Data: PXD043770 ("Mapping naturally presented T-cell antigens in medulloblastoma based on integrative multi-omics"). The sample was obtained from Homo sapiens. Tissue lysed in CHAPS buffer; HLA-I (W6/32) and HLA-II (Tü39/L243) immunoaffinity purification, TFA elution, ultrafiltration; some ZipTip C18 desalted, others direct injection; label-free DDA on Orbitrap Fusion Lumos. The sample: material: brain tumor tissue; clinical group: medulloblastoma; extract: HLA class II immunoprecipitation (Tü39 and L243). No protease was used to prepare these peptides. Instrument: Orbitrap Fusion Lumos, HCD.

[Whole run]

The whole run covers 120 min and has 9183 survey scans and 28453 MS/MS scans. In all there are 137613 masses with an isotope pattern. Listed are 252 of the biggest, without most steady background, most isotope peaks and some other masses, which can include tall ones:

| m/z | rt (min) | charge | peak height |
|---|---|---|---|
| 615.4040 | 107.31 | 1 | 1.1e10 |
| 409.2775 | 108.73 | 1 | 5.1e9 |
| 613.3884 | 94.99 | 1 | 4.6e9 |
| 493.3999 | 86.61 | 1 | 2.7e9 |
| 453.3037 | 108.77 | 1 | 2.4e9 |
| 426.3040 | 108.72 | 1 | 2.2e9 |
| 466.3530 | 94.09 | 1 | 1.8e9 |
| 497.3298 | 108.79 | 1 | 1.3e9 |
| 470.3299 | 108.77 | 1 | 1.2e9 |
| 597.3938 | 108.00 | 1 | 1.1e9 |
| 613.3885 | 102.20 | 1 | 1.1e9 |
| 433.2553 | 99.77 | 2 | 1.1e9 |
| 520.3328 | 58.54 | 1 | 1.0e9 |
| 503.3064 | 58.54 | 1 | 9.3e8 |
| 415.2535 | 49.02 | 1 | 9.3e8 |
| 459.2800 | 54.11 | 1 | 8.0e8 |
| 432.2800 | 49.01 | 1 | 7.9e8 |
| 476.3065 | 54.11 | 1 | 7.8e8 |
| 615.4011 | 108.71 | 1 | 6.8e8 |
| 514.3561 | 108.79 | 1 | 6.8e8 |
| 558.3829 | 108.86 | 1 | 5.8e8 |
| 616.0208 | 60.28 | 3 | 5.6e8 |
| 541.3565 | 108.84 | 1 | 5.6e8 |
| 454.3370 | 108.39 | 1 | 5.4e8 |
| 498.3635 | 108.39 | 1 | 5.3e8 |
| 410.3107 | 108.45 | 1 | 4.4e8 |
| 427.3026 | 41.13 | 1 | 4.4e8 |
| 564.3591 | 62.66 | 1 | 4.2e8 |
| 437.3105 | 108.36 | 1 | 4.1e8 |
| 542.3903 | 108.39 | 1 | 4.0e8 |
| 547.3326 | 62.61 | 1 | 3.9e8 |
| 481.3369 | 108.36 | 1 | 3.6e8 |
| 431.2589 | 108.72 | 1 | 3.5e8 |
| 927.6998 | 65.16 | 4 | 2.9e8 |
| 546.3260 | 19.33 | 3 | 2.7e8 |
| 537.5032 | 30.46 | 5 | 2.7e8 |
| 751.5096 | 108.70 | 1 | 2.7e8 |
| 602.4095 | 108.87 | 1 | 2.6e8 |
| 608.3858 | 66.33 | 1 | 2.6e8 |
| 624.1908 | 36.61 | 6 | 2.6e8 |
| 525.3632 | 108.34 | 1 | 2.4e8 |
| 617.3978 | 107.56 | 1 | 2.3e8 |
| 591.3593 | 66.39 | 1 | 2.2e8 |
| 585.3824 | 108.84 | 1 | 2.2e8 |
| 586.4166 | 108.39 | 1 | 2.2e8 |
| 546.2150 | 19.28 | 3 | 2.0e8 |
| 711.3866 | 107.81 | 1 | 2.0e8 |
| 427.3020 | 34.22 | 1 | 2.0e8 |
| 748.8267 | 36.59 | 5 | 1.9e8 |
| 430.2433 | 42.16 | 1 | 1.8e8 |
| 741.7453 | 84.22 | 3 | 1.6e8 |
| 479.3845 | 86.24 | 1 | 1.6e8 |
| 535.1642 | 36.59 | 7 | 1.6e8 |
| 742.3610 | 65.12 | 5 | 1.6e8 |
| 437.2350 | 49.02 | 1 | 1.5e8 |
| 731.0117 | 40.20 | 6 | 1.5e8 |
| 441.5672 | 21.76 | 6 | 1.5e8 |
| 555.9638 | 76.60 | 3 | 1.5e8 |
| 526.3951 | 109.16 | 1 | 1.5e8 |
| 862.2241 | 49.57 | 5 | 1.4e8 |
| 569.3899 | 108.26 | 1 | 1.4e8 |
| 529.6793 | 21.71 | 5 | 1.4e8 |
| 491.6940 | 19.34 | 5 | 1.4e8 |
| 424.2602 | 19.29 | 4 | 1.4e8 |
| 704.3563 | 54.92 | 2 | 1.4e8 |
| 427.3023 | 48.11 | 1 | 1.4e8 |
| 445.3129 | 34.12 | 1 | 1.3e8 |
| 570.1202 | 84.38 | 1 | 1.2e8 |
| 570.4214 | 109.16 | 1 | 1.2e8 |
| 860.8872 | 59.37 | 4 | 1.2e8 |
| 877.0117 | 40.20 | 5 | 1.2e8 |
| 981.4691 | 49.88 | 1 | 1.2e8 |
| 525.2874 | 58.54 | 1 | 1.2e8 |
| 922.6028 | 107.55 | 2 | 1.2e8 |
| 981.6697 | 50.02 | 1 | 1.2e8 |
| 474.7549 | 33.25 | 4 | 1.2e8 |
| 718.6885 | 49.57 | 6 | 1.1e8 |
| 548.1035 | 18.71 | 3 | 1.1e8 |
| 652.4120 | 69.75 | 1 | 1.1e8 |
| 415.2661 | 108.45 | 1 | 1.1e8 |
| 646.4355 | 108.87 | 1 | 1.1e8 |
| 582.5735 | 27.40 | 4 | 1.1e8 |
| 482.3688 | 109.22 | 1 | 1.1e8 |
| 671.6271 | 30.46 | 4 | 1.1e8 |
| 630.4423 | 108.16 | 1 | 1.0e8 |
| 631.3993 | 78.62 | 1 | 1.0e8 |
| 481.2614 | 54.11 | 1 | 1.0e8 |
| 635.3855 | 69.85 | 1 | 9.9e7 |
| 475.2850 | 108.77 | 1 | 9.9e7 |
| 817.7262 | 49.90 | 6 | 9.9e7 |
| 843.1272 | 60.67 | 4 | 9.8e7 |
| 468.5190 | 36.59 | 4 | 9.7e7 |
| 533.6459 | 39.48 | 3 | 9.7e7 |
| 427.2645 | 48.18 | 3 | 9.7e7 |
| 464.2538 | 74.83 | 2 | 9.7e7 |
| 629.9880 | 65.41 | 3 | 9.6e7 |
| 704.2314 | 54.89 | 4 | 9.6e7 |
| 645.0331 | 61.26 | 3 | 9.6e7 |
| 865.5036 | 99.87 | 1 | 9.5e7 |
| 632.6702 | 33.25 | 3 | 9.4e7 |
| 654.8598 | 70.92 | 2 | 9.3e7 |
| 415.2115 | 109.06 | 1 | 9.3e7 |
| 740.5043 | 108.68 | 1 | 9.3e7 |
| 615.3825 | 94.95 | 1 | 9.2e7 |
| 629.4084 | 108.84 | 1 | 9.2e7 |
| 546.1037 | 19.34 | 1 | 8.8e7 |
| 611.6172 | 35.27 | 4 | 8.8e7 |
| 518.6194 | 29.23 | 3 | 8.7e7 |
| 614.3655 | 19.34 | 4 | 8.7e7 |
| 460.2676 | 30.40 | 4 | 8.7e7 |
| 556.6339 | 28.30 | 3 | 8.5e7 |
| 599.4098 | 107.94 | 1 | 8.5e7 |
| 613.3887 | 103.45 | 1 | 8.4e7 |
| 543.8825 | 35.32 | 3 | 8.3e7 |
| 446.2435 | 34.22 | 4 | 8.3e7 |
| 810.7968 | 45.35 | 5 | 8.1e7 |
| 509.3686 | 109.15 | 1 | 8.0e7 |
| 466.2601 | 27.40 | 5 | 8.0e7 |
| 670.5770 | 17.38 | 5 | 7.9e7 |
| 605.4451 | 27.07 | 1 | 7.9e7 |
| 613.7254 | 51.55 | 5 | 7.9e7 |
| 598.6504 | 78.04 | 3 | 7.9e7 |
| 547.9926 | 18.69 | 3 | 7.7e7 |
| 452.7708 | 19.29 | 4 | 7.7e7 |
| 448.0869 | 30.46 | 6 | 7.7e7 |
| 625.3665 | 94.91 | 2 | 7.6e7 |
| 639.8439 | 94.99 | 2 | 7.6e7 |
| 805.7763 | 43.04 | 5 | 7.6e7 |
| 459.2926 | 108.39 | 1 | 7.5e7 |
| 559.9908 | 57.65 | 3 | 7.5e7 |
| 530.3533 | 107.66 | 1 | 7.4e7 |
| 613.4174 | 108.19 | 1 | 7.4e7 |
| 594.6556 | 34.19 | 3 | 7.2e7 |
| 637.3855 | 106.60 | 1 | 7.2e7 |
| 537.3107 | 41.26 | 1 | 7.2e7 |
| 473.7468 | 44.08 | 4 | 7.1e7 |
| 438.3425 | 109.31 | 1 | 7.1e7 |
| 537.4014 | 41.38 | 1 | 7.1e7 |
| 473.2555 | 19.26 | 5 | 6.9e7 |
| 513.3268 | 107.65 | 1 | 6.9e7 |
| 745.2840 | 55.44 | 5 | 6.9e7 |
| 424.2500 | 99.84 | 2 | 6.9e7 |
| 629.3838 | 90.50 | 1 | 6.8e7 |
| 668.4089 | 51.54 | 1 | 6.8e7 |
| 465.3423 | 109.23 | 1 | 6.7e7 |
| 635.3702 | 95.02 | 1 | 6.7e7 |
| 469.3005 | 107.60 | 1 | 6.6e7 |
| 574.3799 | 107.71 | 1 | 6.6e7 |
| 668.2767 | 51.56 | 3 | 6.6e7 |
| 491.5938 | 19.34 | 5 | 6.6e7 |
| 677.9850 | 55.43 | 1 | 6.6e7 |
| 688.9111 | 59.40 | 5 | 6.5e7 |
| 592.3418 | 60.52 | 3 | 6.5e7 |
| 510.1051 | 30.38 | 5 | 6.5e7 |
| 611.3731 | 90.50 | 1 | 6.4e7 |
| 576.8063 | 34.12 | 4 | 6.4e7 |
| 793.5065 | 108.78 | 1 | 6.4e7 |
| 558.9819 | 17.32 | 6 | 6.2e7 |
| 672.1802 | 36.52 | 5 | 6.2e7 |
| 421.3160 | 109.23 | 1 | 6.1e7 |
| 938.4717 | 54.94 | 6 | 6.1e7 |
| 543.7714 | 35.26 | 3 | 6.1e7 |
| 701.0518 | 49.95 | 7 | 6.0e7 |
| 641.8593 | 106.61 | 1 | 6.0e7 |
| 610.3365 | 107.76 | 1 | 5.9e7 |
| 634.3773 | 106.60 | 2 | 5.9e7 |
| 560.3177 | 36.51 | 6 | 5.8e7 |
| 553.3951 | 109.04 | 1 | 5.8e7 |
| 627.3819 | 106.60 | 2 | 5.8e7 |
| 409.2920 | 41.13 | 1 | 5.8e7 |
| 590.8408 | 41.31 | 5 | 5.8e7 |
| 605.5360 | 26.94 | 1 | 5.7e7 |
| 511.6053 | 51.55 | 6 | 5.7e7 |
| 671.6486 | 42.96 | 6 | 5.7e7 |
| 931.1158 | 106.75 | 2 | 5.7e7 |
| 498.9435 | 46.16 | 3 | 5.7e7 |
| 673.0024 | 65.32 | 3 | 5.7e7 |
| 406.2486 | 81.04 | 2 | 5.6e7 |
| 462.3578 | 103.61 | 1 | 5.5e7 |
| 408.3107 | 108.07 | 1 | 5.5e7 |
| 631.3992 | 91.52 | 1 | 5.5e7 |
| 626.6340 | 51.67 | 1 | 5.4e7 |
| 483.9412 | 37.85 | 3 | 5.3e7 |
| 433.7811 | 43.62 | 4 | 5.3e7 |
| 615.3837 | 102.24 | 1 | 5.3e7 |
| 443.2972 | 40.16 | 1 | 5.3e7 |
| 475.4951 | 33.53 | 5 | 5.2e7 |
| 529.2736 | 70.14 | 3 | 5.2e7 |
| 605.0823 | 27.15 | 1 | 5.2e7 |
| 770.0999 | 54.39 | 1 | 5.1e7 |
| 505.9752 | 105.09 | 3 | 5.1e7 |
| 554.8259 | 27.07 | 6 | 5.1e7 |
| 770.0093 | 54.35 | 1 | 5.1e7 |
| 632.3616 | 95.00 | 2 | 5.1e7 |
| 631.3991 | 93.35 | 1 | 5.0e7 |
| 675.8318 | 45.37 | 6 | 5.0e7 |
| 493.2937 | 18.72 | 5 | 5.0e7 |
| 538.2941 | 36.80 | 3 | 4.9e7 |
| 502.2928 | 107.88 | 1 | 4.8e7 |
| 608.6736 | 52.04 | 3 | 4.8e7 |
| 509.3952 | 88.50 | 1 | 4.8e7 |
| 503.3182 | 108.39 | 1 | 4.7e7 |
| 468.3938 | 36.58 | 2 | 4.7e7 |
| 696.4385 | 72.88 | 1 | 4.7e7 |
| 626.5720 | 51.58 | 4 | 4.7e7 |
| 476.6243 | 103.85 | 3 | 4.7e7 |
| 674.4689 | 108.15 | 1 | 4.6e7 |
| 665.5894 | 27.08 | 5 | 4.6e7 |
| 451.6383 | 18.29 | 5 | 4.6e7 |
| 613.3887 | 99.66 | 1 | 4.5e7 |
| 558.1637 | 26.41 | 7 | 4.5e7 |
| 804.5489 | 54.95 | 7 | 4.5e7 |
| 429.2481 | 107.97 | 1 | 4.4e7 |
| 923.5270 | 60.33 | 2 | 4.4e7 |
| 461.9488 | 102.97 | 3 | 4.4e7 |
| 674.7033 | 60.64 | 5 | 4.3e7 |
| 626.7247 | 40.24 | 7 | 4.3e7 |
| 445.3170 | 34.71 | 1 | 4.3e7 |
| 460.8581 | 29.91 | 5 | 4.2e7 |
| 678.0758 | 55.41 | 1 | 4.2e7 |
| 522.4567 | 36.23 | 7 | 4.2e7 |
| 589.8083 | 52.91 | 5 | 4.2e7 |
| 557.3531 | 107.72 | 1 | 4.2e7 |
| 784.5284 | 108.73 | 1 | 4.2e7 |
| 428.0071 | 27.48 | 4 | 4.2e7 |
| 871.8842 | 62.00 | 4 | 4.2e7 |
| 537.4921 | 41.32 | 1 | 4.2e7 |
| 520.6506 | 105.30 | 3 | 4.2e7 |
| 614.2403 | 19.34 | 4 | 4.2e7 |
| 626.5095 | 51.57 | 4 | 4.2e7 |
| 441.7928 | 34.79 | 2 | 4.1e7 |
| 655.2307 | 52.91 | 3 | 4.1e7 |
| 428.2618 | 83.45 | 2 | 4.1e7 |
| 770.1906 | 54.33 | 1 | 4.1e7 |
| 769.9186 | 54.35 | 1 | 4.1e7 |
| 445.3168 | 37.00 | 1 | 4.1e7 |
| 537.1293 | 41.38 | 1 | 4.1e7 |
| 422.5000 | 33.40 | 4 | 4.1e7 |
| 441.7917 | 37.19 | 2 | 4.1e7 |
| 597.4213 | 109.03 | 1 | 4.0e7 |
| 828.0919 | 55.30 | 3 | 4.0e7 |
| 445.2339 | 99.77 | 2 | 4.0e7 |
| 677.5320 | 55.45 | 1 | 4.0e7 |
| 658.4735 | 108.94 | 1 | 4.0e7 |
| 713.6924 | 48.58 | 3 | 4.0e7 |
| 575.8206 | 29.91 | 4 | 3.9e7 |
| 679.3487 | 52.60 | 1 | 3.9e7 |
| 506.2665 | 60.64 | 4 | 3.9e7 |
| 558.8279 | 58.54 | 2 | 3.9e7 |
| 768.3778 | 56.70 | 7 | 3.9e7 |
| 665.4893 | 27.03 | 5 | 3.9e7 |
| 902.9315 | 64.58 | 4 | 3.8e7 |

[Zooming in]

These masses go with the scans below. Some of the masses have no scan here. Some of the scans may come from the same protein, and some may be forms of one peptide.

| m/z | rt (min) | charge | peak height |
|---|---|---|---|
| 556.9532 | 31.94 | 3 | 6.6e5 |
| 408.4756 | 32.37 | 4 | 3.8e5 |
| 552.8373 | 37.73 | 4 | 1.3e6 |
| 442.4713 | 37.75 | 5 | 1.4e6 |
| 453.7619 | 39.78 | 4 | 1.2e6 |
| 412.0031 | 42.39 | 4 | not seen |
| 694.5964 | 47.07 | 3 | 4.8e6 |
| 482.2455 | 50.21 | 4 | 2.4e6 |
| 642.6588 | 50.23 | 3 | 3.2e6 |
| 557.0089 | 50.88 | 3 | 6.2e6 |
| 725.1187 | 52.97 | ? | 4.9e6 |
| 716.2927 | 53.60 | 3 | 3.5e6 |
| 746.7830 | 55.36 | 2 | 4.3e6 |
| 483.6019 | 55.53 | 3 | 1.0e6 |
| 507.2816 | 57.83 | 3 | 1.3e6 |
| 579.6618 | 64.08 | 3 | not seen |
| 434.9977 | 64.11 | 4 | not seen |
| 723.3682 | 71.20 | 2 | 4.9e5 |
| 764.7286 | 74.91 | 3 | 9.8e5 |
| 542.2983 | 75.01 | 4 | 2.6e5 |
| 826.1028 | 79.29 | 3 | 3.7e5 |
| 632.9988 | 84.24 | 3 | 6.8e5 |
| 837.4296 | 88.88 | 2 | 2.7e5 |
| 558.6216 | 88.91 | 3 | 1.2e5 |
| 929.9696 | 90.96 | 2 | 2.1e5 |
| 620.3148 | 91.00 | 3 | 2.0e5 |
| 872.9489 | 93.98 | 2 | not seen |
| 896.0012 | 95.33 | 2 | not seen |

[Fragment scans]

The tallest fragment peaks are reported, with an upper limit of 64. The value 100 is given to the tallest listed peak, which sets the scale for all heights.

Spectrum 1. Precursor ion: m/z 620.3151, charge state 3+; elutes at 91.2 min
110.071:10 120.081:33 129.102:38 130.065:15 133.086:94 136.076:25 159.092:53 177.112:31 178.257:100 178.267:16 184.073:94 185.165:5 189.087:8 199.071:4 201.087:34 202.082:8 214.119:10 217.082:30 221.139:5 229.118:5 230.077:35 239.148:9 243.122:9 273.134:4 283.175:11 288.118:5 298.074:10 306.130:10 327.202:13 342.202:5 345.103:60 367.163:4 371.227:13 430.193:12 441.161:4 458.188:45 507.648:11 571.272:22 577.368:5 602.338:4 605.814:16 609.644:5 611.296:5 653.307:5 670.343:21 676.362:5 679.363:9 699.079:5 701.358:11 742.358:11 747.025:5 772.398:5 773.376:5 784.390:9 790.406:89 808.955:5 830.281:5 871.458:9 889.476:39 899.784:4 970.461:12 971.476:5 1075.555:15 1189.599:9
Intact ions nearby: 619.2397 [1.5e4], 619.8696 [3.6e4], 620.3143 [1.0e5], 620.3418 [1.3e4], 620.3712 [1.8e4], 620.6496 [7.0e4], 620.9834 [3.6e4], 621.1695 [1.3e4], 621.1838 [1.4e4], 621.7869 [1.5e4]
Call: NDDIIVNWVNRTLSEA (confidence 0.99)
Assignments: y_3 306.130, y_6 676.362, y_7 790.406, y_8 889.476, y_9 1075.555, y_10 1189.599, b_2 230.077, b_3 345.103, b_4 458.188, b_5 571.272, b_6 670.343, b_7 784.390, b_8 970.461, y_2-H2O 201.087, y_3-H2O 288.118, y_7-H2O 772.398, y_7-NH3 773.376, y_8-H2O 871.458, b_4-NH3 441.161, b_6-NH3 653.307, a_2 202.082, a_4 430.193, int SE-CO 189.087, int SE-H2O 199.071, int VN 214.119, int SE 217.082, int DI 229.118, int IVN 327.202, int DII 342.202, imm. W 159.092

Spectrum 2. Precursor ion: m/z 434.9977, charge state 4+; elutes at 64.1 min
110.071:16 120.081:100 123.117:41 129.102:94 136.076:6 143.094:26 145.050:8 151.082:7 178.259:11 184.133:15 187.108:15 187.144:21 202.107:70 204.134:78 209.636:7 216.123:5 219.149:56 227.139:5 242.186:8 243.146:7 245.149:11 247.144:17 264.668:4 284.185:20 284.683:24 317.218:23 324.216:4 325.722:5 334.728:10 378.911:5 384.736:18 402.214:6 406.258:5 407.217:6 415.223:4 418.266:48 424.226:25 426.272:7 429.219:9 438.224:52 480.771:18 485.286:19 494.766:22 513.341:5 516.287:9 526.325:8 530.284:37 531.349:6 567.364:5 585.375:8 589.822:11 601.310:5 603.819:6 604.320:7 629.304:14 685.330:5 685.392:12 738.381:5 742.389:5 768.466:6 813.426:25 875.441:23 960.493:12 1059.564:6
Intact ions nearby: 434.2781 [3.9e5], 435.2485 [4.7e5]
Call: FVKEFSHIAFLTIKG (confidence 0.99)
Assignments: y_2 204.134, y_3 317.218, y_4 418.266, y_4²⁺ 209.636, y_5 531.349, b_2 247.144, b_6 738.381, b_7 875.441, b_7²⁺ 438.224, b_8²⁺ 494.766, b_9 1059.564, b_9²⁺ 530.284, b_10²⁺ 603.819, y_2-NH3 187.108, y_5-H2O 513.341, b_7-H2O²⁺ 429.219, a_2 219.149, int IK 242.186, imm. H 110.071, imm. F 120.081, b_10²⁺ isotope 604.320

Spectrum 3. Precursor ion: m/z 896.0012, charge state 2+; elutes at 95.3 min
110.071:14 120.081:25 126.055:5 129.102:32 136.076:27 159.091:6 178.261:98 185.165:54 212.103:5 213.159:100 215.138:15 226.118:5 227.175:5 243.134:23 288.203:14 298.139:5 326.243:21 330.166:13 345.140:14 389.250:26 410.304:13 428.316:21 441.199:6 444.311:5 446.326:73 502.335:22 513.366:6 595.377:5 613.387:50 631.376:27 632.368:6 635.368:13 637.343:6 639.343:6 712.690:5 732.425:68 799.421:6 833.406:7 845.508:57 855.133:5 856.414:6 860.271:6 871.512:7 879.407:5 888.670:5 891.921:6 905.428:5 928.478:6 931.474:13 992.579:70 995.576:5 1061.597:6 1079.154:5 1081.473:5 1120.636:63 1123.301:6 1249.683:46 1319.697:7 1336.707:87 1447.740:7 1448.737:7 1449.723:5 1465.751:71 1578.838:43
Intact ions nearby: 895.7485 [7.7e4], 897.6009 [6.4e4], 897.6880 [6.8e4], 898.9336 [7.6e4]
Call: VLLESEQFLTELTRL (confidence 0.99)
Assignments: y_2 288.203, y_3 389.250, y_4 502.335, y_5 631.376, y_6 732.425, y_7 845.508, y_8 992.579, y_9 1120.636, y_10 1249.683, y_11 1336.707, y_12 1465.751, y_13 1578.838, b_2 213.159, b_3 326.243, b_7 799.421, y_12-H2O 1447.740, y_12-NH3 1448.737, b_8-H2O 928.478, a_2 185.165, int LT 215.138, int LL 227.175, int LE 243.134, int LES 330.166, int SEQ 345.140, imm. F 120.081

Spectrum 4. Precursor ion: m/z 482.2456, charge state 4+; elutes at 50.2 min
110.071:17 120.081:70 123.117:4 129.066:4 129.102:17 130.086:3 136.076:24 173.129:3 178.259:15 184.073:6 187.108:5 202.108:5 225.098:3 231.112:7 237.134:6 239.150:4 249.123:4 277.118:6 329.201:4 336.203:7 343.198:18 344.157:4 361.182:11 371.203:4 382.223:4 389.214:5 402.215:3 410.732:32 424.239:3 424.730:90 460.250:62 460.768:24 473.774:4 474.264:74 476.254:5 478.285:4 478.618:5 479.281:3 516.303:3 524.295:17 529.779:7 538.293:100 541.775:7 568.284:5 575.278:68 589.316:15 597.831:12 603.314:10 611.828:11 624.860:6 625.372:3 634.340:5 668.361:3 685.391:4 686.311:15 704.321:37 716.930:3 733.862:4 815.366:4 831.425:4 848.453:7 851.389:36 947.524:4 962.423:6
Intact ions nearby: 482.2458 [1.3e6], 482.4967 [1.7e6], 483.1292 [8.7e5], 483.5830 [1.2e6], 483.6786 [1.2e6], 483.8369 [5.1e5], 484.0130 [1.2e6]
Call: RPRGFAYVQFEDVRDA (confidence 0.99)
Assignments: y_3 361.182, y_4 460.250, y_5 575.278, y_6 704.321, y_7 851.389, b_6 685.391, b_6²⁺ 343.198, b_7 848.453, b_7²⁺ 424.730, b_8 947.524, b_8²⁺ 474.264, b_9²⁺ 538.293, b_10²⁺ 611.828, b_12²⁺ 733.862, y_3-NH3 344.157, y_6-H2O 686.311, y_8-NH3 962.423, b_2-NH3 237.134, b_6-NH3 668.361, b_7-NH3 831.425, b_9-NH3²⁺ 529.779, b_10-NH3²⁺ 603.314, int FE-CO 249.123, int FE 277.118, int DVR 371.203, imm. F 120.081, imm. Y 136.076

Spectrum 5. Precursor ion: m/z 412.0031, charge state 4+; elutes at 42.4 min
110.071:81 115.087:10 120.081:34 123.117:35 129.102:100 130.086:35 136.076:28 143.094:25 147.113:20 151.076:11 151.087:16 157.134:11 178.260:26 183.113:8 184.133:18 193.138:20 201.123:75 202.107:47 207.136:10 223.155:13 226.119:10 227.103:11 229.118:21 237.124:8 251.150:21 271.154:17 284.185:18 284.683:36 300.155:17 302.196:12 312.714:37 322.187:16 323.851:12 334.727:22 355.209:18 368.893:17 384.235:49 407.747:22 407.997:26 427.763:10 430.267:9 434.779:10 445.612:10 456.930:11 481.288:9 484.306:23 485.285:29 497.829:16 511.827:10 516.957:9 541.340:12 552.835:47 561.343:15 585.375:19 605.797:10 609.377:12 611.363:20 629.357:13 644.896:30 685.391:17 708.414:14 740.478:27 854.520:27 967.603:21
Call: KDIALHLNPRLNIK (confidence 0.99)
Assignments: y_1 147.113, y_6 740.478, y_7 854.520, y_7²⁺ 427.763, y_8 967.603, y_8²⁺ 484.306, y_9²⁺ 552.835, y_9³⁺ 368.893, y_10²⁺ 609.377, y_11²⁺ 644.896, y_11³⁺ 430.267, b_5 541.340, y_1-H2O 129.102, y_1-NH3 130.086, b_2-H2O 226.119, b_2-NH3 227.103, p-NH3⁴⁺ 407.747, int DIA 300.155, int ALH 322.187, int RLN 384.235, int LNPR 481.288, imm. H 110.071, p-NH3⁴⁺ isotope 407.997

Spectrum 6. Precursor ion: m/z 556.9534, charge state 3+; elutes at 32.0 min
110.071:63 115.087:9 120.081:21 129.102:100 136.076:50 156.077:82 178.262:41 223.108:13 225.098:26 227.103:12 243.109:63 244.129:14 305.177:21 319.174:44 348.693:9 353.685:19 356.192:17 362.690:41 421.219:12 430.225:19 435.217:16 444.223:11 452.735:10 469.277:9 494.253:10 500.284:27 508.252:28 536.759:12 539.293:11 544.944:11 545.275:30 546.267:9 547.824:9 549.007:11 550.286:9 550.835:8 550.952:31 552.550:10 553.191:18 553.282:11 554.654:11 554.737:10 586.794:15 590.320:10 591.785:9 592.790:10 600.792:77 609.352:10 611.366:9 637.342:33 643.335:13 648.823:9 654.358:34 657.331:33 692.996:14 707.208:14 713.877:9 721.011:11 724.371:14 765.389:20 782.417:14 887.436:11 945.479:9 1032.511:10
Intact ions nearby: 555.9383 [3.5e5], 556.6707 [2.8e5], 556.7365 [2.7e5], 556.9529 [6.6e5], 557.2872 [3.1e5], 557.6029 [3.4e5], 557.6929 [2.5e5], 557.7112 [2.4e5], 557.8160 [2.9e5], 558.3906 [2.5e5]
Call: ERTIHSYQGQIISH (confidence 0.99)
Assignments: y_1 156.077, y_2 243.109, y_3 356.192, y_4 469.277, y_6 654.358, y_7 782.417, y_8 945.479, y_9 1032.511, b_4 500.284, b_5 637.342, b_5²⁺ 319.174, b_6 724.371, b_6²⁺ 362.690, b_7 887.436, b_7²⁺ 444.223, b_8²⁺ 508.252, b_9²⁺ 536.759, b_10²⁺ 600.792, b_11²⁺ 657.331, b_12²⁺ 713.877, y_2-H2O 225.098, y_7-NH3 765.389, b_6-H2O²⁺ 353.685, b_7-H2O²⁺ 435.217, b_10-H2O²⁺ 591.785, b_11-NH3²⁺ 648.823, p-H2O³⁺ 550.952, imm. H 110.071, imm. Y 136.076

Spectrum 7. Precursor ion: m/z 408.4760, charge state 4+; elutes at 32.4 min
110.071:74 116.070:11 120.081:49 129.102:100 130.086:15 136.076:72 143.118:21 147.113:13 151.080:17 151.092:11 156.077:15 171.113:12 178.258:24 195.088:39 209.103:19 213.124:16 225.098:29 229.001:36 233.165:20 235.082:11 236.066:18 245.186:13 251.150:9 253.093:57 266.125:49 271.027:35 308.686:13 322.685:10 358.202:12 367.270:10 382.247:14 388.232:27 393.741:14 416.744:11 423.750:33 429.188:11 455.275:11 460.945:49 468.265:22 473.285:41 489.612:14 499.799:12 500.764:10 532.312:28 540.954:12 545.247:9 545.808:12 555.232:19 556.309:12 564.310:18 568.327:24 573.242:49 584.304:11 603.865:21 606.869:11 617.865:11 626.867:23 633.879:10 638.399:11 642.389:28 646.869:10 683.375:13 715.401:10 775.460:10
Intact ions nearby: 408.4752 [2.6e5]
Call: GHAYSGIVAHQKHLL (confidence 0.99)
Assignments: y_2 245.186, y_3 382.247, y_5 638.399, y_6 775.460, y_6²⁺ 388.232, y_7²⁺ 423.750, y_8²⁺ 473.285, b_2 195.088, b_3 266.125, b_4 429.188, b_6 573.242, b_6-H2O 555.232, a_6 545.247, imm. H 110.071, imm. Y 136.076

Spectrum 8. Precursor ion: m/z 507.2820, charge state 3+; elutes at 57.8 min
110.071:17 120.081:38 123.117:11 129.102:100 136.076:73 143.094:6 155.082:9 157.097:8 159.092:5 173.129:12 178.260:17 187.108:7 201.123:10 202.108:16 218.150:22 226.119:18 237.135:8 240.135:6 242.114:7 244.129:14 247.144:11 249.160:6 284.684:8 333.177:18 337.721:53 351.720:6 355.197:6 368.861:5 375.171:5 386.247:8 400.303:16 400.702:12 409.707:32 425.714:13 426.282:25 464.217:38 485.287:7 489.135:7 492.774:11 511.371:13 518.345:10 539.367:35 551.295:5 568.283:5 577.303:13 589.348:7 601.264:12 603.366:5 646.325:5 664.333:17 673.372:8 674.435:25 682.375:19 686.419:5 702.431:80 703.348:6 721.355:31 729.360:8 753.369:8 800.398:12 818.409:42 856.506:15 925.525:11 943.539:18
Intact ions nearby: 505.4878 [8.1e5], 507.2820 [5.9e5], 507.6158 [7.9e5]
Call: GVLRIYPGSLMDKA (confidence 0.99)
Assignments: y_2 218.150, y_3 333.177, y_4 464.217, y_5 577.303, y_6 664.333, y_7 721.355, y_8 818.409, y_8²⁺ 409.707, y_12²⁺ 682.375, b_2 157.097, b_4 426.282, b_5 539.367, b_6 702.431, b_6²⁺ 351.720, b_8 856.506, b_9 943.539, y_2-NH3 201.123, y_6-H2O 646.325, y_7-H2O 703.348, y_8-H2O 800.398, y_8-H2O²⁺ 400.702, y_12-H2O²⁺ 673.372, b_9-H2O 925.525, a_2 129.102, a_5 511.371, a_6 674.435, int PG 155.082, int PGS 242.114, int DK 244.129, int PGSL 355.197, int MDK 375.171, int PGSLMD 601.264, imm. Y 136.076

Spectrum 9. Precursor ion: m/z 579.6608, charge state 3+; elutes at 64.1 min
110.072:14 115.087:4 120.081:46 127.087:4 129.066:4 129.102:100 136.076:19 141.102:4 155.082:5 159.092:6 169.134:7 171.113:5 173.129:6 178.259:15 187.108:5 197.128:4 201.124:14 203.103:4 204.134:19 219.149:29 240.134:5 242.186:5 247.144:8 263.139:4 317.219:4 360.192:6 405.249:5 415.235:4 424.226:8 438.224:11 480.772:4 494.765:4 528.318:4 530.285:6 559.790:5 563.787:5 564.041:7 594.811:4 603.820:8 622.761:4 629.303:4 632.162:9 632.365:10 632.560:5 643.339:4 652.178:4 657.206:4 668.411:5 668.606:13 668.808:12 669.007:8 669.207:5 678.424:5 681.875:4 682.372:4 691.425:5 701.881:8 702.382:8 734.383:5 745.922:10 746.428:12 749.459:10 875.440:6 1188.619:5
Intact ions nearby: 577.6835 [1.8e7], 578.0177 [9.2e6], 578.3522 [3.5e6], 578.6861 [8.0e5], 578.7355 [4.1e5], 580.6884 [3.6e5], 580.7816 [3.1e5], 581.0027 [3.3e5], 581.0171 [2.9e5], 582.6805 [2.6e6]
Same neutral mass as scan 2, at another charge and at about the same time. The peaks in common include scan 2's b_2, b_7, b_7²⁺, b_8²⁺, b_9²⁺, b_10²⁺, y_2 and y_3.
Call: FVKEFSHIAFLTIKG (confidence 0.99)
Assignments: y_2 204.134, y_3 317.219, y_6 678.424, y_7 749.459, y_12²⁺ 681.875, y_13²⁺ 745.922, b_2 247.144, b_7 875.440, b_7²⁺ 438.224, b_8²⁺ 494.765, b_9²⁺ 530.285, b_10²⁺ 603.820, y_2-NH3 187.108, y_4-NH3²⁺ 201.124, b_10-H2O 1188.619, b_10-H2O²⁺ 594.811, b_12-H2O²⁺ 701.881, a_2 219.149, imm. H 110.072, imm. F 120.081, y_12²⁺ isotope 682.372, b_12-H2O²⁺ isotope 702.382, y_13²⁺ isotope 746.428

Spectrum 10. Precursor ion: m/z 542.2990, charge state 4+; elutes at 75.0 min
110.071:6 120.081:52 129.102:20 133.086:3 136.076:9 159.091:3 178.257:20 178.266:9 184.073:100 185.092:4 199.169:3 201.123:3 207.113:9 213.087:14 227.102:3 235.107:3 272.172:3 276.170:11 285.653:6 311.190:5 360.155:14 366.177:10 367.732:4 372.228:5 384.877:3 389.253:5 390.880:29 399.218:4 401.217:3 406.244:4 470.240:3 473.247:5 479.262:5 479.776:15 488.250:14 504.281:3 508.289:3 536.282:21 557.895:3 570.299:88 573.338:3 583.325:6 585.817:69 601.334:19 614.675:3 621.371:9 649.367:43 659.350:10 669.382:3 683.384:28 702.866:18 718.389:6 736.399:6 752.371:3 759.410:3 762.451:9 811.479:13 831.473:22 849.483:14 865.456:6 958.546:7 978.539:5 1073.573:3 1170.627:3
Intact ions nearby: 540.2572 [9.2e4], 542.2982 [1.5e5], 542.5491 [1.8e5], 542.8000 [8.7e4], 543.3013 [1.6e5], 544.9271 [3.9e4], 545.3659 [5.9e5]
Call: IDHIGIISFPDFKIPSNPR (confidence 0.99)
Assignments: y_2 272.172, y_4 473.247, y_5 570.299, y_5²⁺ 285.653, y_6 683.384, y_7 811.479, y_7²⁺ 406.244, y_8 958.546, y_8²⁺ 479.776, y_9 1073.573, y_10 1170.627, y_10²⁺ 585.817, y_10³⁺ 390.880, y_11²⁺ 659.350, y_12²⁺ 702.866, y_13²⁺ 759.410, b_3 366.177, b_4 479.262, b_5 536.282, b_6 649.367, b_7 762.451, b_8 849.483, b_8-H2O 831.473, b_9-H2O 978.539, a_2 201.123, a_5 508.289, a_6 621.371, int PS 185.092, int SF-CO 207.113, int PD 213.087, int SF 235.107, int FK 276.170, int FPD 360.155, int FKI 389.253, int PDFK 488.250, int DFKI 504.281, int PDFKI 601.334, imm. H 110.071, imm. F 120.081

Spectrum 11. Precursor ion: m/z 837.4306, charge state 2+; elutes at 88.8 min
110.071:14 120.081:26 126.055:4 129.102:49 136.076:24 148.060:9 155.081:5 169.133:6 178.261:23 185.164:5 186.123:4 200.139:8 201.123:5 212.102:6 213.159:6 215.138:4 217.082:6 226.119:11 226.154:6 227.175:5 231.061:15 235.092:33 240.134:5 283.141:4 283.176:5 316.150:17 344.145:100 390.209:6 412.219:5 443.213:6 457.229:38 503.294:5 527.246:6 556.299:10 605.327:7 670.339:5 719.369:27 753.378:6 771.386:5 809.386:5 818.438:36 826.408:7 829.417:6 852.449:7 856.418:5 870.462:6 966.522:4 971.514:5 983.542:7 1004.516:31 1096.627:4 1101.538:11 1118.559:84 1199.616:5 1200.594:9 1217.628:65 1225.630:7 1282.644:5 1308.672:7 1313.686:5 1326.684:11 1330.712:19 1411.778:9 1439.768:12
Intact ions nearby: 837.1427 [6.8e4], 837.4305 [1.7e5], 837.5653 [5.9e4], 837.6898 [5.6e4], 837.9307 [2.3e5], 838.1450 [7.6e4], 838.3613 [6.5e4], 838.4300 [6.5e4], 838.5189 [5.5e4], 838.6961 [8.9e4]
Call: DDIIVNWVNRTLSE (confidence 0.99)
Assignments: y_1 148.060, y_2 235.092, y_5 605.327, y_6 719.369, y_7 818.438, y_8 1004.516, y_9 1118.559, y_10 1217.628, y_11 1330.712, b_2 231.061, b_3 344.145, b_4 457.229, b_5 556.299, b_6 670.339, b_7 856.418, b_10 1225.630, b_11 1326.684, b_12 1439.768, y_2-H2O 217.082, y_9-NH3 1101.538, y_10-H2O 1199.616, y_10-NH3 1200.594, y_11-NH3 1313.686, b_11-H2O 1308.672, a_3 316.150, a_12 1411.778, int IV-CO 185.164, int LS 201.123, int IV 213.159, int TL 215.138, int II 227.175

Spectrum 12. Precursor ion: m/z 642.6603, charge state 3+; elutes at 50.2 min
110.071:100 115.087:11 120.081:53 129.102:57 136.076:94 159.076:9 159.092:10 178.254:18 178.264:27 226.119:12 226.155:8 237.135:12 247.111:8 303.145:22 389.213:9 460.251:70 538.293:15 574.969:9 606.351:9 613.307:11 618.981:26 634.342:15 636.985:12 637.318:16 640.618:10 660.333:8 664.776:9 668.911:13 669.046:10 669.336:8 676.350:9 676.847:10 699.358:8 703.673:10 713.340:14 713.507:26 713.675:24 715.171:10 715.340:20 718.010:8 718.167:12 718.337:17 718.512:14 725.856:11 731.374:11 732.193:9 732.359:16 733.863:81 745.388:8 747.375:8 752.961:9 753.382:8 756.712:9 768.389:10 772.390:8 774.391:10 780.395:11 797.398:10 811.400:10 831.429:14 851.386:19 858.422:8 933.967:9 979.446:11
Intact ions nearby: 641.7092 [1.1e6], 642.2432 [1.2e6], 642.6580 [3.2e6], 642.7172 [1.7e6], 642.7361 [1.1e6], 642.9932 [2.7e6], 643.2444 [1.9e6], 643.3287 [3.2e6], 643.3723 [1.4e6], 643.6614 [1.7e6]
Same neutral mass as scan 4, at another charge and at about the same time. Shared peaks include scan 4's b_9²⁺, b_12²⁺, y_4 and y_7.
Call: RPRGFAYVQFEDVRDA (confidence 0.90)
Assignments: y_4 460.251, y_7 851.386, y_8 979.446, b_9²⁺ 538.293, b_11²⁺ 676.350, b_12²⁺ 733.863, b_2-NH3 237.135, b_7-NH3 831.429, b_13-H2O²⁺ 774.391, p-NH3³⁺ 636.985, imm. F 120.081, imm. Y 136.076, p-NH3³⁺ isotope 637.318, b_11²⁺ isotope 676.847

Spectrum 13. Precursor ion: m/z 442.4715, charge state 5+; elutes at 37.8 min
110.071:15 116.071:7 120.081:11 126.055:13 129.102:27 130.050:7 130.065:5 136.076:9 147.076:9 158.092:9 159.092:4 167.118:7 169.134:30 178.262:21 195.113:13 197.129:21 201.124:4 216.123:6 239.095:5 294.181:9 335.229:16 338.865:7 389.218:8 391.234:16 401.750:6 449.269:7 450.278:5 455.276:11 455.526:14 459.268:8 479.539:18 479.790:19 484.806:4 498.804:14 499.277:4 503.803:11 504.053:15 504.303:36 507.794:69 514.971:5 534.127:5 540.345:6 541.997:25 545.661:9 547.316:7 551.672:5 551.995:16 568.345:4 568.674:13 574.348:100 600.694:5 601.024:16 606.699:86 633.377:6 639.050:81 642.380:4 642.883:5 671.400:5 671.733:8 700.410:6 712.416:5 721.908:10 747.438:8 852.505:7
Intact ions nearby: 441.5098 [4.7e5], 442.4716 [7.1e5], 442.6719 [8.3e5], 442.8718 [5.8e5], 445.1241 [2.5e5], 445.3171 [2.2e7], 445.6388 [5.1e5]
Call: VPPPPPIARAVVPSKRQRVSG (confidence 0.90)
Assignments: y_8²⁺ 459.268, y_9²⁺ 507.794, y_9³⁺ 338.865, y_12²⁺ 642.380, y_14³⁺ 504.303, y_15³⁺ 541.997, y_16³⁺ 574.348, y_17³⁺ 606.699, y_18³⁺ 639.050, y_19³⁺ 671.400, b_2 197.129, b_3 294.181, b_4 391.234, b_10²⁺ 498.804, y_9-NH3²⁺ 499.277, y_12-H2O²⁺ 633.377, y_14-NH3²⁺ 747.438, y_16-NH3²⁺ 852.505, a_2 169.134, int PP-CO 167.118, int PP 195.113, int PPPP 389.218, y_12²⁺ isotope 642.883, y_19³⁺ isotope 671.733

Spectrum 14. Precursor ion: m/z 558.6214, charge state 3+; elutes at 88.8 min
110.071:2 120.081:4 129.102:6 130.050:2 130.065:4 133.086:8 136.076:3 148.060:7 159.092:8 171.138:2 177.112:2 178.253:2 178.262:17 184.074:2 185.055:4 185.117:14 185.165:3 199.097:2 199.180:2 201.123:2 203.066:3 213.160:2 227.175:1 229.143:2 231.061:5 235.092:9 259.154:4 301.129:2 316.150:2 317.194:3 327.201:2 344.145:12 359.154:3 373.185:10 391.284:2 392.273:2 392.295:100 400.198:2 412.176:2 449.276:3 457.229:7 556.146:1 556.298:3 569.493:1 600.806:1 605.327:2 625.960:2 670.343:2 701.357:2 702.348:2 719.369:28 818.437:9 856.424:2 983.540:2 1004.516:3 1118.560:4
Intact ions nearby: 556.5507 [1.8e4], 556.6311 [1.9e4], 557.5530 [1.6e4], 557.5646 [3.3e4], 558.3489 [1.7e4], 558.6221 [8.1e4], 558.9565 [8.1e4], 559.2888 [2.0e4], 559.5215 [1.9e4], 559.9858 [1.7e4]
The same neutral mass as scan 11, in a different charge state and at about the same time. The peaks in common include scan 11's b_7, y_1, y_2, y_5, y_6, y_7, y_8 and y_9.
Call: DDIIVNWVNRTLSE (confidence 0.99)
Assignments: y_1 148.060, y_2 235.092, y_5 605.327, y_6 719.369, y_7 818.437, y_8 1004.516, y_9 1118.560, b_2 231.061, b_3 344.145, b_4 457.229, b_5 556.298, b_6 670.343, b_7 856.424, y_1-H2O 130.050, y_6-H2O 701.357, y_6-NH3 702.348, y_10-NH3²⁺ 600.806, a_2 203.066, a_3 316.150, int IVN 327.201, int VNW 400.198, imm. W 159.092

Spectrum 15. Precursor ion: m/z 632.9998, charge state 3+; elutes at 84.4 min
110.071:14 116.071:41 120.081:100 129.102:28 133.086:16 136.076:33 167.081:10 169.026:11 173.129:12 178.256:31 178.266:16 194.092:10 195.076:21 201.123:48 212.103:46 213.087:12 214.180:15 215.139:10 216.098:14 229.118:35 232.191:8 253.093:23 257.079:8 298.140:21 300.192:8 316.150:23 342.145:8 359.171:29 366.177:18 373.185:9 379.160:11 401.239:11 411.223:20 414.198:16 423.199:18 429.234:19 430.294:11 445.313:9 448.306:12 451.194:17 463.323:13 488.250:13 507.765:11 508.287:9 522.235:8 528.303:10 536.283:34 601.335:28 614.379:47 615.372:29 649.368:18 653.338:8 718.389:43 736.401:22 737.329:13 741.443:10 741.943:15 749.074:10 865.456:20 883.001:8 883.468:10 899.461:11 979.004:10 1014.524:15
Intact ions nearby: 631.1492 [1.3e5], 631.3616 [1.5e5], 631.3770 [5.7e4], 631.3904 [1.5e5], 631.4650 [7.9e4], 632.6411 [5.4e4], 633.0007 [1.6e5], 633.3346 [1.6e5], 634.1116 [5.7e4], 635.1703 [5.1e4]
Call: DHIGIISFPDFKIPSNP (confidence 0.99)
Assignments: y_1 116.071, y_4 414.198, y_9 1014.524, y_9²⁺ 507.765, b_2 253.093, b_3 366.177, b_4 423.199, b_4²⁺ 212.103, b_5 536.283, b_6 649.368, b_7 736.401, b_8 883.468, y_2-NH3 213.087, y_8-H2O 899.461, b_7-H2O 718.389, b_8-H2O 865.456, a_5 508.287, int PDFK 488.250, int PDFKI 601.335, imm. H 110.071, imm. F 120.081

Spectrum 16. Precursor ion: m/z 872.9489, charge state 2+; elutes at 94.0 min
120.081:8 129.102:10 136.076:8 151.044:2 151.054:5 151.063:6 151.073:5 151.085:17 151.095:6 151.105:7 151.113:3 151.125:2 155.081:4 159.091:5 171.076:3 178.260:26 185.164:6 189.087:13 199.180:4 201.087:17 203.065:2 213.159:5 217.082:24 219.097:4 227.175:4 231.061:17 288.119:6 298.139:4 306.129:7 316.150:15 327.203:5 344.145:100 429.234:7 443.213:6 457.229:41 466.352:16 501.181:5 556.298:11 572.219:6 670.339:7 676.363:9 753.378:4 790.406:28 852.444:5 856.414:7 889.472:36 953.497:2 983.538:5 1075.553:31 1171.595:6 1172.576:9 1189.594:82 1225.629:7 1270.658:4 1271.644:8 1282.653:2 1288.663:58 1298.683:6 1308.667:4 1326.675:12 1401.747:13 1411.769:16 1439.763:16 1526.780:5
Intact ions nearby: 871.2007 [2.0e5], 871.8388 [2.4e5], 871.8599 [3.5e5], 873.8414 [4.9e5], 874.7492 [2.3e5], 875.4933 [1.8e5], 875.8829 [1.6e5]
Compared with scan 11, this peptide measures about 71.04 Da heavier. The peaks in common include scan 11's b_3, b_4, b_5, b_6, b_7, b_10, b_11 and b_12. Moved by the same mass: scan 11's y_1 to 219.097 (y_2 here), y_2 to 306.129 (y_3 here), y_5 to 676.363 (y_6 here), y_6 to 790.406 (y_7 here), y_7 to 889.472 (y_8 here).
Call: DDIIVNWVNRTLSEA (confidence 0.99)
Assignments: y_2 219.097, y_3 306.129, y_6 676.363, y_7 790.406, y_8 889.472, y_9 1075.553, y_10 1189.594, y_11 1288.663, y_12 1401.747, b_2 231.061, b_3 344.145, b_4 457.229, b_5 556.298, b_6 670.339, b_7 856.414, b_10 1225.629, b_11 1326.675, b_12 1439.763, y_2-H2O 201.087, y_3-H2O 288.119, y_10-NH3 1172.576, y_11-H2O 1270.658, y_11-NH3 1271.644, b_11-H2O 1308.667, a_2 203.065, a_3 316.150, a_4 429.234, a_11 1298.683, a_12 1411.769, int IV-CO 185.164, int SE-CO 189.087, int II-CO 199.180, int IV 213.159, int SE 217.082, int II 227.175, int IVN 327.203, imm. W 159.091

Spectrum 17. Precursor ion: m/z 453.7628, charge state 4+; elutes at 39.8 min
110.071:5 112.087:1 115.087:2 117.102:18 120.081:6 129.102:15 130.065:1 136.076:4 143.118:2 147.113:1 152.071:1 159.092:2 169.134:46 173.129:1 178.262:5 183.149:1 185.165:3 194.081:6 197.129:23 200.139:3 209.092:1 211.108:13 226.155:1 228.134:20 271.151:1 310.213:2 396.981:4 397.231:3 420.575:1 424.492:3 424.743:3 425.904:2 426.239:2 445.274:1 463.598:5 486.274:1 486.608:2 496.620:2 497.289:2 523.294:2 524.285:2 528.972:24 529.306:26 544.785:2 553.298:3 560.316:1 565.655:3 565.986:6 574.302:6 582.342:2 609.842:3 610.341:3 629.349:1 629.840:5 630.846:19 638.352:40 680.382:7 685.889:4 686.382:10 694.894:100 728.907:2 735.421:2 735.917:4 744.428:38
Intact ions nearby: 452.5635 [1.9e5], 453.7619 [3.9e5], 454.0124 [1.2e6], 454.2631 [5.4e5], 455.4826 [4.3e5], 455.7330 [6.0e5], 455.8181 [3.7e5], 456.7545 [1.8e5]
Call: VQPVIGISQRVRMNSK (confidence 0.98)
Assignments: y_1 147.113, y_9²⁺ 553.298, y_10²⁺ 609.842, y_11²⁺ 638.352, y_11³⁺ 425.904, y_12²⁺ 694.894, y_12³⁺ 463.598, y_13²⁺ 744.428, y_13³⁺ 496.620, y_14³⁺ 528.972, y_14⁴⁺ 396.981, b_2 228.134, b_12³⁺ 445.274, y_1-H2O 129.102, y_9-NH3²⁺ 544.785, y_11-H2O²⁺ 629.349, y_11-NH3²⁺ 629.840, y_12-H2O²⁺ 685.889, y_12-NH3²⁺ 686.382, y_13-H2O²⁺ 735.421, y_13-NH3²⁺ 735.917, b_2-NH3 211.108, a_2 200.139, int PV-CO 169.134, int PV 197.129, int PVI 310.213, imm. R-NH3 112.087, y_14⁴⁺ isotope 397.231, y_11³⁺ isotope 426.239, y_14³⁺ isotope 529.306, y_10²⁺ isotope 610.341

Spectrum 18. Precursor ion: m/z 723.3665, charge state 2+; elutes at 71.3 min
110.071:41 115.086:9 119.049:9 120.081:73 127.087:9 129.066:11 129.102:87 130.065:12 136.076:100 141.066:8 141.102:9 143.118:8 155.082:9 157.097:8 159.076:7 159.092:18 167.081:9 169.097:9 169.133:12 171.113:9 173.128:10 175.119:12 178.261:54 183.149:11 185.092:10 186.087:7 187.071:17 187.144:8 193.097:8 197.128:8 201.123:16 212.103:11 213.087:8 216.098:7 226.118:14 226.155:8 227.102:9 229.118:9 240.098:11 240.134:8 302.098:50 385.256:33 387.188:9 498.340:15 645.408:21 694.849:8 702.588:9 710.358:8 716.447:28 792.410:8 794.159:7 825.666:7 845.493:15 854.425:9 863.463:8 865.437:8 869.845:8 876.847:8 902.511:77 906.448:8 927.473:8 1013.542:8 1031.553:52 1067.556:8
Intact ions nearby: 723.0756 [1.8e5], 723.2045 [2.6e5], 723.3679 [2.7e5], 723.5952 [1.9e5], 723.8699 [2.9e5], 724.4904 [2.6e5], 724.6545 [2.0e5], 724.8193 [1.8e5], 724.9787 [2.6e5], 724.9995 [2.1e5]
Call: ADDLEGEAFLPLR (confidence 0.99)
Assignments: y_1 175.119, y_3 385.256, y_4 498.340, y_5 645.408, y_6 716.447, y_7 845.493, y_8 902.511, y_9 1031.553, b_2 187.071, b_3 302.098, y_9-H2O 1013.542, a_2 159.076, imm. F 120.081

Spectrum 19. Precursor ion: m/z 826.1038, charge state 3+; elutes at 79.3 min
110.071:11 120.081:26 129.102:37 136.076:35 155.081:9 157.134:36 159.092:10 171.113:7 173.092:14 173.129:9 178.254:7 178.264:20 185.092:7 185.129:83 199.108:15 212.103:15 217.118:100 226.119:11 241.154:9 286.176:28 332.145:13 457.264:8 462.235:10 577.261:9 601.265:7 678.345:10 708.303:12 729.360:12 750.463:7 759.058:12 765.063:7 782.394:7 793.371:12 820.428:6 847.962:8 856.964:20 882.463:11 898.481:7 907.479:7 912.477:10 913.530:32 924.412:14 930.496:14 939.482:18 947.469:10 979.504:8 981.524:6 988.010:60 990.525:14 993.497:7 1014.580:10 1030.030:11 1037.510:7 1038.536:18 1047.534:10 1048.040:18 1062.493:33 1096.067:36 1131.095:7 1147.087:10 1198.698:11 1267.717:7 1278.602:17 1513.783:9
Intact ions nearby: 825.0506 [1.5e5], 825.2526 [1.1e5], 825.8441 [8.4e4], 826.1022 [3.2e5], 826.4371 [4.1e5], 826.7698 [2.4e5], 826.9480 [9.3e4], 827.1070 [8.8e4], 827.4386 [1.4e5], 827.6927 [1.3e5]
Call: IATPNGVLRIYPGSLMDKAFDPT (confidence 0.99)
Assignments: y_2 217.118, y_3 332.145, y_6 678.345, y_7 793.371, y_8 924.412, y_12 1278.602, y_16²⁺ 912.477, y_18²⁺ 990.525, y_19²⁺ 1047.534, y_20²⁺ 1096.067, b_2 185.129, b_3 286.176, b_11 1198.698, y_2-H2O 199.108, y_19-H2O²⁺ 1038.536, a_2 157.134, p-NH3³⁺ 820.428, int PG 155.081, int AT 173.092, int PN 212.103, int DKAF 462.235, int PGSLMD 601.265, imm. F 120.081, imm. Y 136.076, y_19²⁺ isotope 1048.040

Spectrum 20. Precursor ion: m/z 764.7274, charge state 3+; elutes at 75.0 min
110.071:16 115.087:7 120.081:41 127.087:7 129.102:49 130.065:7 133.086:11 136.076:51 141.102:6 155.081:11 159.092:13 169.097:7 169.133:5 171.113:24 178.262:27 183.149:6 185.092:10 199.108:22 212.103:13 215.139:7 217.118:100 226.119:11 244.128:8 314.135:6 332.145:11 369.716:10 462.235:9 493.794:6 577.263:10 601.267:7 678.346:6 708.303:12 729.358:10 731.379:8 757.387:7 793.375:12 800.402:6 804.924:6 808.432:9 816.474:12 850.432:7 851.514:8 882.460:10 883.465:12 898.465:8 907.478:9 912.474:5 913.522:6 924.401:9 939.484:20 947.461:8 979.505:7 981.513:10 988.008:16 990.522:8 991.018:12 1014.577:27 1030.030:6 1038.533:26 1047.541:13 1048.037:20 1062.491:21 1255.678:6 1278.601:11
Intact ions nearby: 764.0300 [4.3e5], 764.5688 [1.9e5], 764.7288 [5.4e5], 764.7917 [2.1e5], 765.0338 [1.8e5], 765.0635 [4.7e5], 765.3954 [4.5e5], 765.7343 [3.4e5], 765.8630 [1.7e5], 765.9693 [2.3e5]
Against scan 19, this peptide measures about 184.13 Da lighter. Recurring here: that scan's y_3, y_6, y_7, y_8, y_12, y_16²⁺, y_18²⁺ and y_19²⁺. Shifted by that mass: scan 19's b_11 to 1014.577 (b_9 here).
Call: TPNGVLRIYPGSLMDKAFDPT (confidence 0.99)
Assignments: y_2 217.118, y_3 332.145, y_6 678.346, y_7 793.375, y_8 924.401, y_12 1278.601, y_16²⁺ 912.474, y_18²⁺ 990.522, y_19²⁺ 1047.541, b_2 199.108, b_7²⁺ 369.716, b_8 851.514, b_9 1014.577, b_12 1255.678, b_17²⁺ 907.478, b_19²⁺ 1038.533, y_3-H2O 314.135, y_18-H2O²⁺ 981.513, b_19-NH3²⁺ 1030.030, a_2 171.113, int PG-CO 127.087, int PG 155.081, int PN 212.103, int DK 244.128, int DKAF 462.235, int PGSLMD 601.267, imm. F 120.081, imm. Y 136.076, y_18²⁺ isotope 991.018, y_19²⁺ isotope 1048.037

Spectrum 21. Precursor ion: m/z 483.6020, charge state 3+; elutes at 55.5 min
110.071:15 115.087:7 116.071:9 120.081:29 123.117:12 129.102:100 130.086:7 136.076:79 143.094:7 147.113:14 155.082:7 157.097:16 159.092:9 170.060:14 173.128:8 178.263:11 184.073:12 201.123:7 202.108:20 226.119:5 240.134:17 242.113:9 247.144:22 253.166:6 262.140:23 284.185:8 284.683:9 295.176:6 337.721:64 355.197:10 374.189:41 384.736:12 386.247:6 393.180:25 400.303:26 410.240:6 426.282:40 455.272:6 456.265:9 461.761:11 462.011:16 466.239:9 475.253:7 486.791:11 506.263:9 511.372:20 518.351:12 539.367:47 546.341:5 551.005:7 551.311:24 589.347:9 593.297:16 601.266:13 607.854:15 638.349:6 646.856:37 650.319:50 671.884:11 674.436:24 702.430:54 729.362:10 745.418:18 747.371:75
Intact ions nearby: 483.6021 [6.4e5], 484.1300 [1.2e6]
Relative to scan 8, the neutral mass is about 71.04 Da lighter. The peaks in common include scan 8's b_2, b_4, b_5 and b_6. Shifted by that mass: that scan's y_2 to 147.113 (y_1 here), y_3 to 262.140 (y_2 here), y_4 to 393.180 (y_3 here), y_5 to 506.263 (y_4 here), y_6 to 593.297 (y_5 here).
Call: GVLRIYPGSLMDK (confidence 0.99)
Assignments: y_1 147.113, y_2 262.140, y_3 393.180, y_4 506.263, y_5 593.297, y_6 650.319, y_7 747.371, y_7²⁺ 374.189, y_11²⁺ 646.856, b_2 157.097, b_4 426.282, b_5 539.367, b_6 702.430, y_1-NH3 130.086, y_7-H2O 729.362, a_2 129.102, a_5 511.372, a_6 674.436, int PG 155.082, int SL-CO 173.128, int SL 201.123, int PGS 242.113, int PGSL 355.197, int LRIY 546.341, int PGSLMD 601.266, imm. Y 136.076

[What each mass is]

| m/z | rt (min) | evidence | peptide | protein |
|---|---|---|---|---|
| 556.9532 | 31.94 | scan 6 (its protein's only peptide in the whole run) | ERTIHSYQGQIISH | MIA2 (rests on one peptide) |
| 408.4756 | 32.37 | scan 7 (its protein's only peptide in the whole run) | GHAYSGIVAHQKHLL | CXCL16 (rests on one peptide) |
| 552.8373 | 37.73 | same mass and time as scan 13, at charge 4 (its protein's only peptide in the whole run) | VPPPPPIARAVVPSKRQRVSG | HNRNPC (rests on one peptide) |
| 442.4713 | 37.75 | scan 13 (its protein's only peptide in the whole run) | VPPPPPIARAVVPSKRQRVSG | HNRNPC (rests on one peptide) |
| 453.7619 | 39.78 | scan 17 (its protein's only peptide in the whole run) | VQPVIGISQRVRMNSK | PIK3IP1 (rests on one peptide) |
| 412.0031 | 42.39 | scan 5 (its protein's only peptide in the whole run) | KDIALHLNPRLNIK | LGALS8 (rests on one peptide) |
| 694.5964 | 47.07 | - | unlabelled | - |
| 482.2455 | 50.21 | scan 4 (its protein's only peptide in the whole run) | RPRGFAYVQFEDVRDA | SRSF10 (or a close relative) (rests on one peptide) |
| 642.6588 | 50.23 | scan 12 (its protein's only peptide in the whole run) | RPRGFAYVQFEDVRDA | SRSF10 (or a close relative) (rests on one peptide) |
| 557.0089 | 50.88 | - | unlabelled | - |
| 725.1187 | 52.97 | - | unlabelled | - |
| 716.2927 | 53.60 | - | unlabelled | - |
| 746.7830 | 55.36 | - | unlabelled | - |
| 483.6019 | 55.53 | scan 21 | GVLRIYPGSLMDK | CACHD1 |
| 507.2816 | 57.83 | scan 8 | GVLRIYPGSLMDKA | CACHD1 |
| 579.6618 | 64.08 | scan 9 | FVKEFSHIAFLTIKG | CTSA |
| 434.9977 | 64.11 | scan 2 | FVKEFSHIAFLTIKG | CTSA |
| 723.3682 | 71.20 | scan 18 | ADDLEGEAFLPLR | UNC13D |
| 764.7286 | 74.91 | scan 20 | TPNGVLRIYPGSLMDKAFDPT | CACHD1 |
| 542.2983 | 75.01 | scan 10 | IDHIGIISFPDFKIPSNPR | C5 |
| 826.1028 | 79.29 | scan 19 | IATPNGVLRIYPGSLMDKAFDPT | CACHD1 |
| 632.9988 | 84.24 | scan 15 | DHIGIISFPDFKIPSNP | C5 |
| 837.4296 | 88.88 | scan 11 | DDIIVNWVNRTLSE | PLS3 |
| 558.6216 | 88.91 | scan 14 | DDIIVNWVNRTLSE | PLS3 |
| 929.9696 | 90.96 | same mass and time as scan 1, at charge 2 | NDDIIVNWVNRTLSEA | PLS3 |
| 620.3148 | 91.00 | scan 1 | NDDIIVNWVNRTLSEA | PLS3 |
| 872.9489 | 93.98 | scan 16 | DDIIVNWVNRTLSEA | PLS3 |
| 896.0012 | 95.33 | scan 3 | VLLESEQFLTELTRL | SRP14 |

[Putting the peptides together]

- Scans 1, 11, 14 and 16: 3 peptides of Plastin-3 (PLS3, P13797). These scans cover residues 520-535 of its 630 residues.
- Scans 8, 19, 20 and 21: 4 peptides of VWFA and cache domain-containing protein 1 (CACHD1, Q5VU97). These scans cover residues 733-755 of its 1274 residues.
- Scans 10 and 15: 2 peptides of Complement C5 (C5, P01031). These scans cover residues 177-195 of its 1676 residues.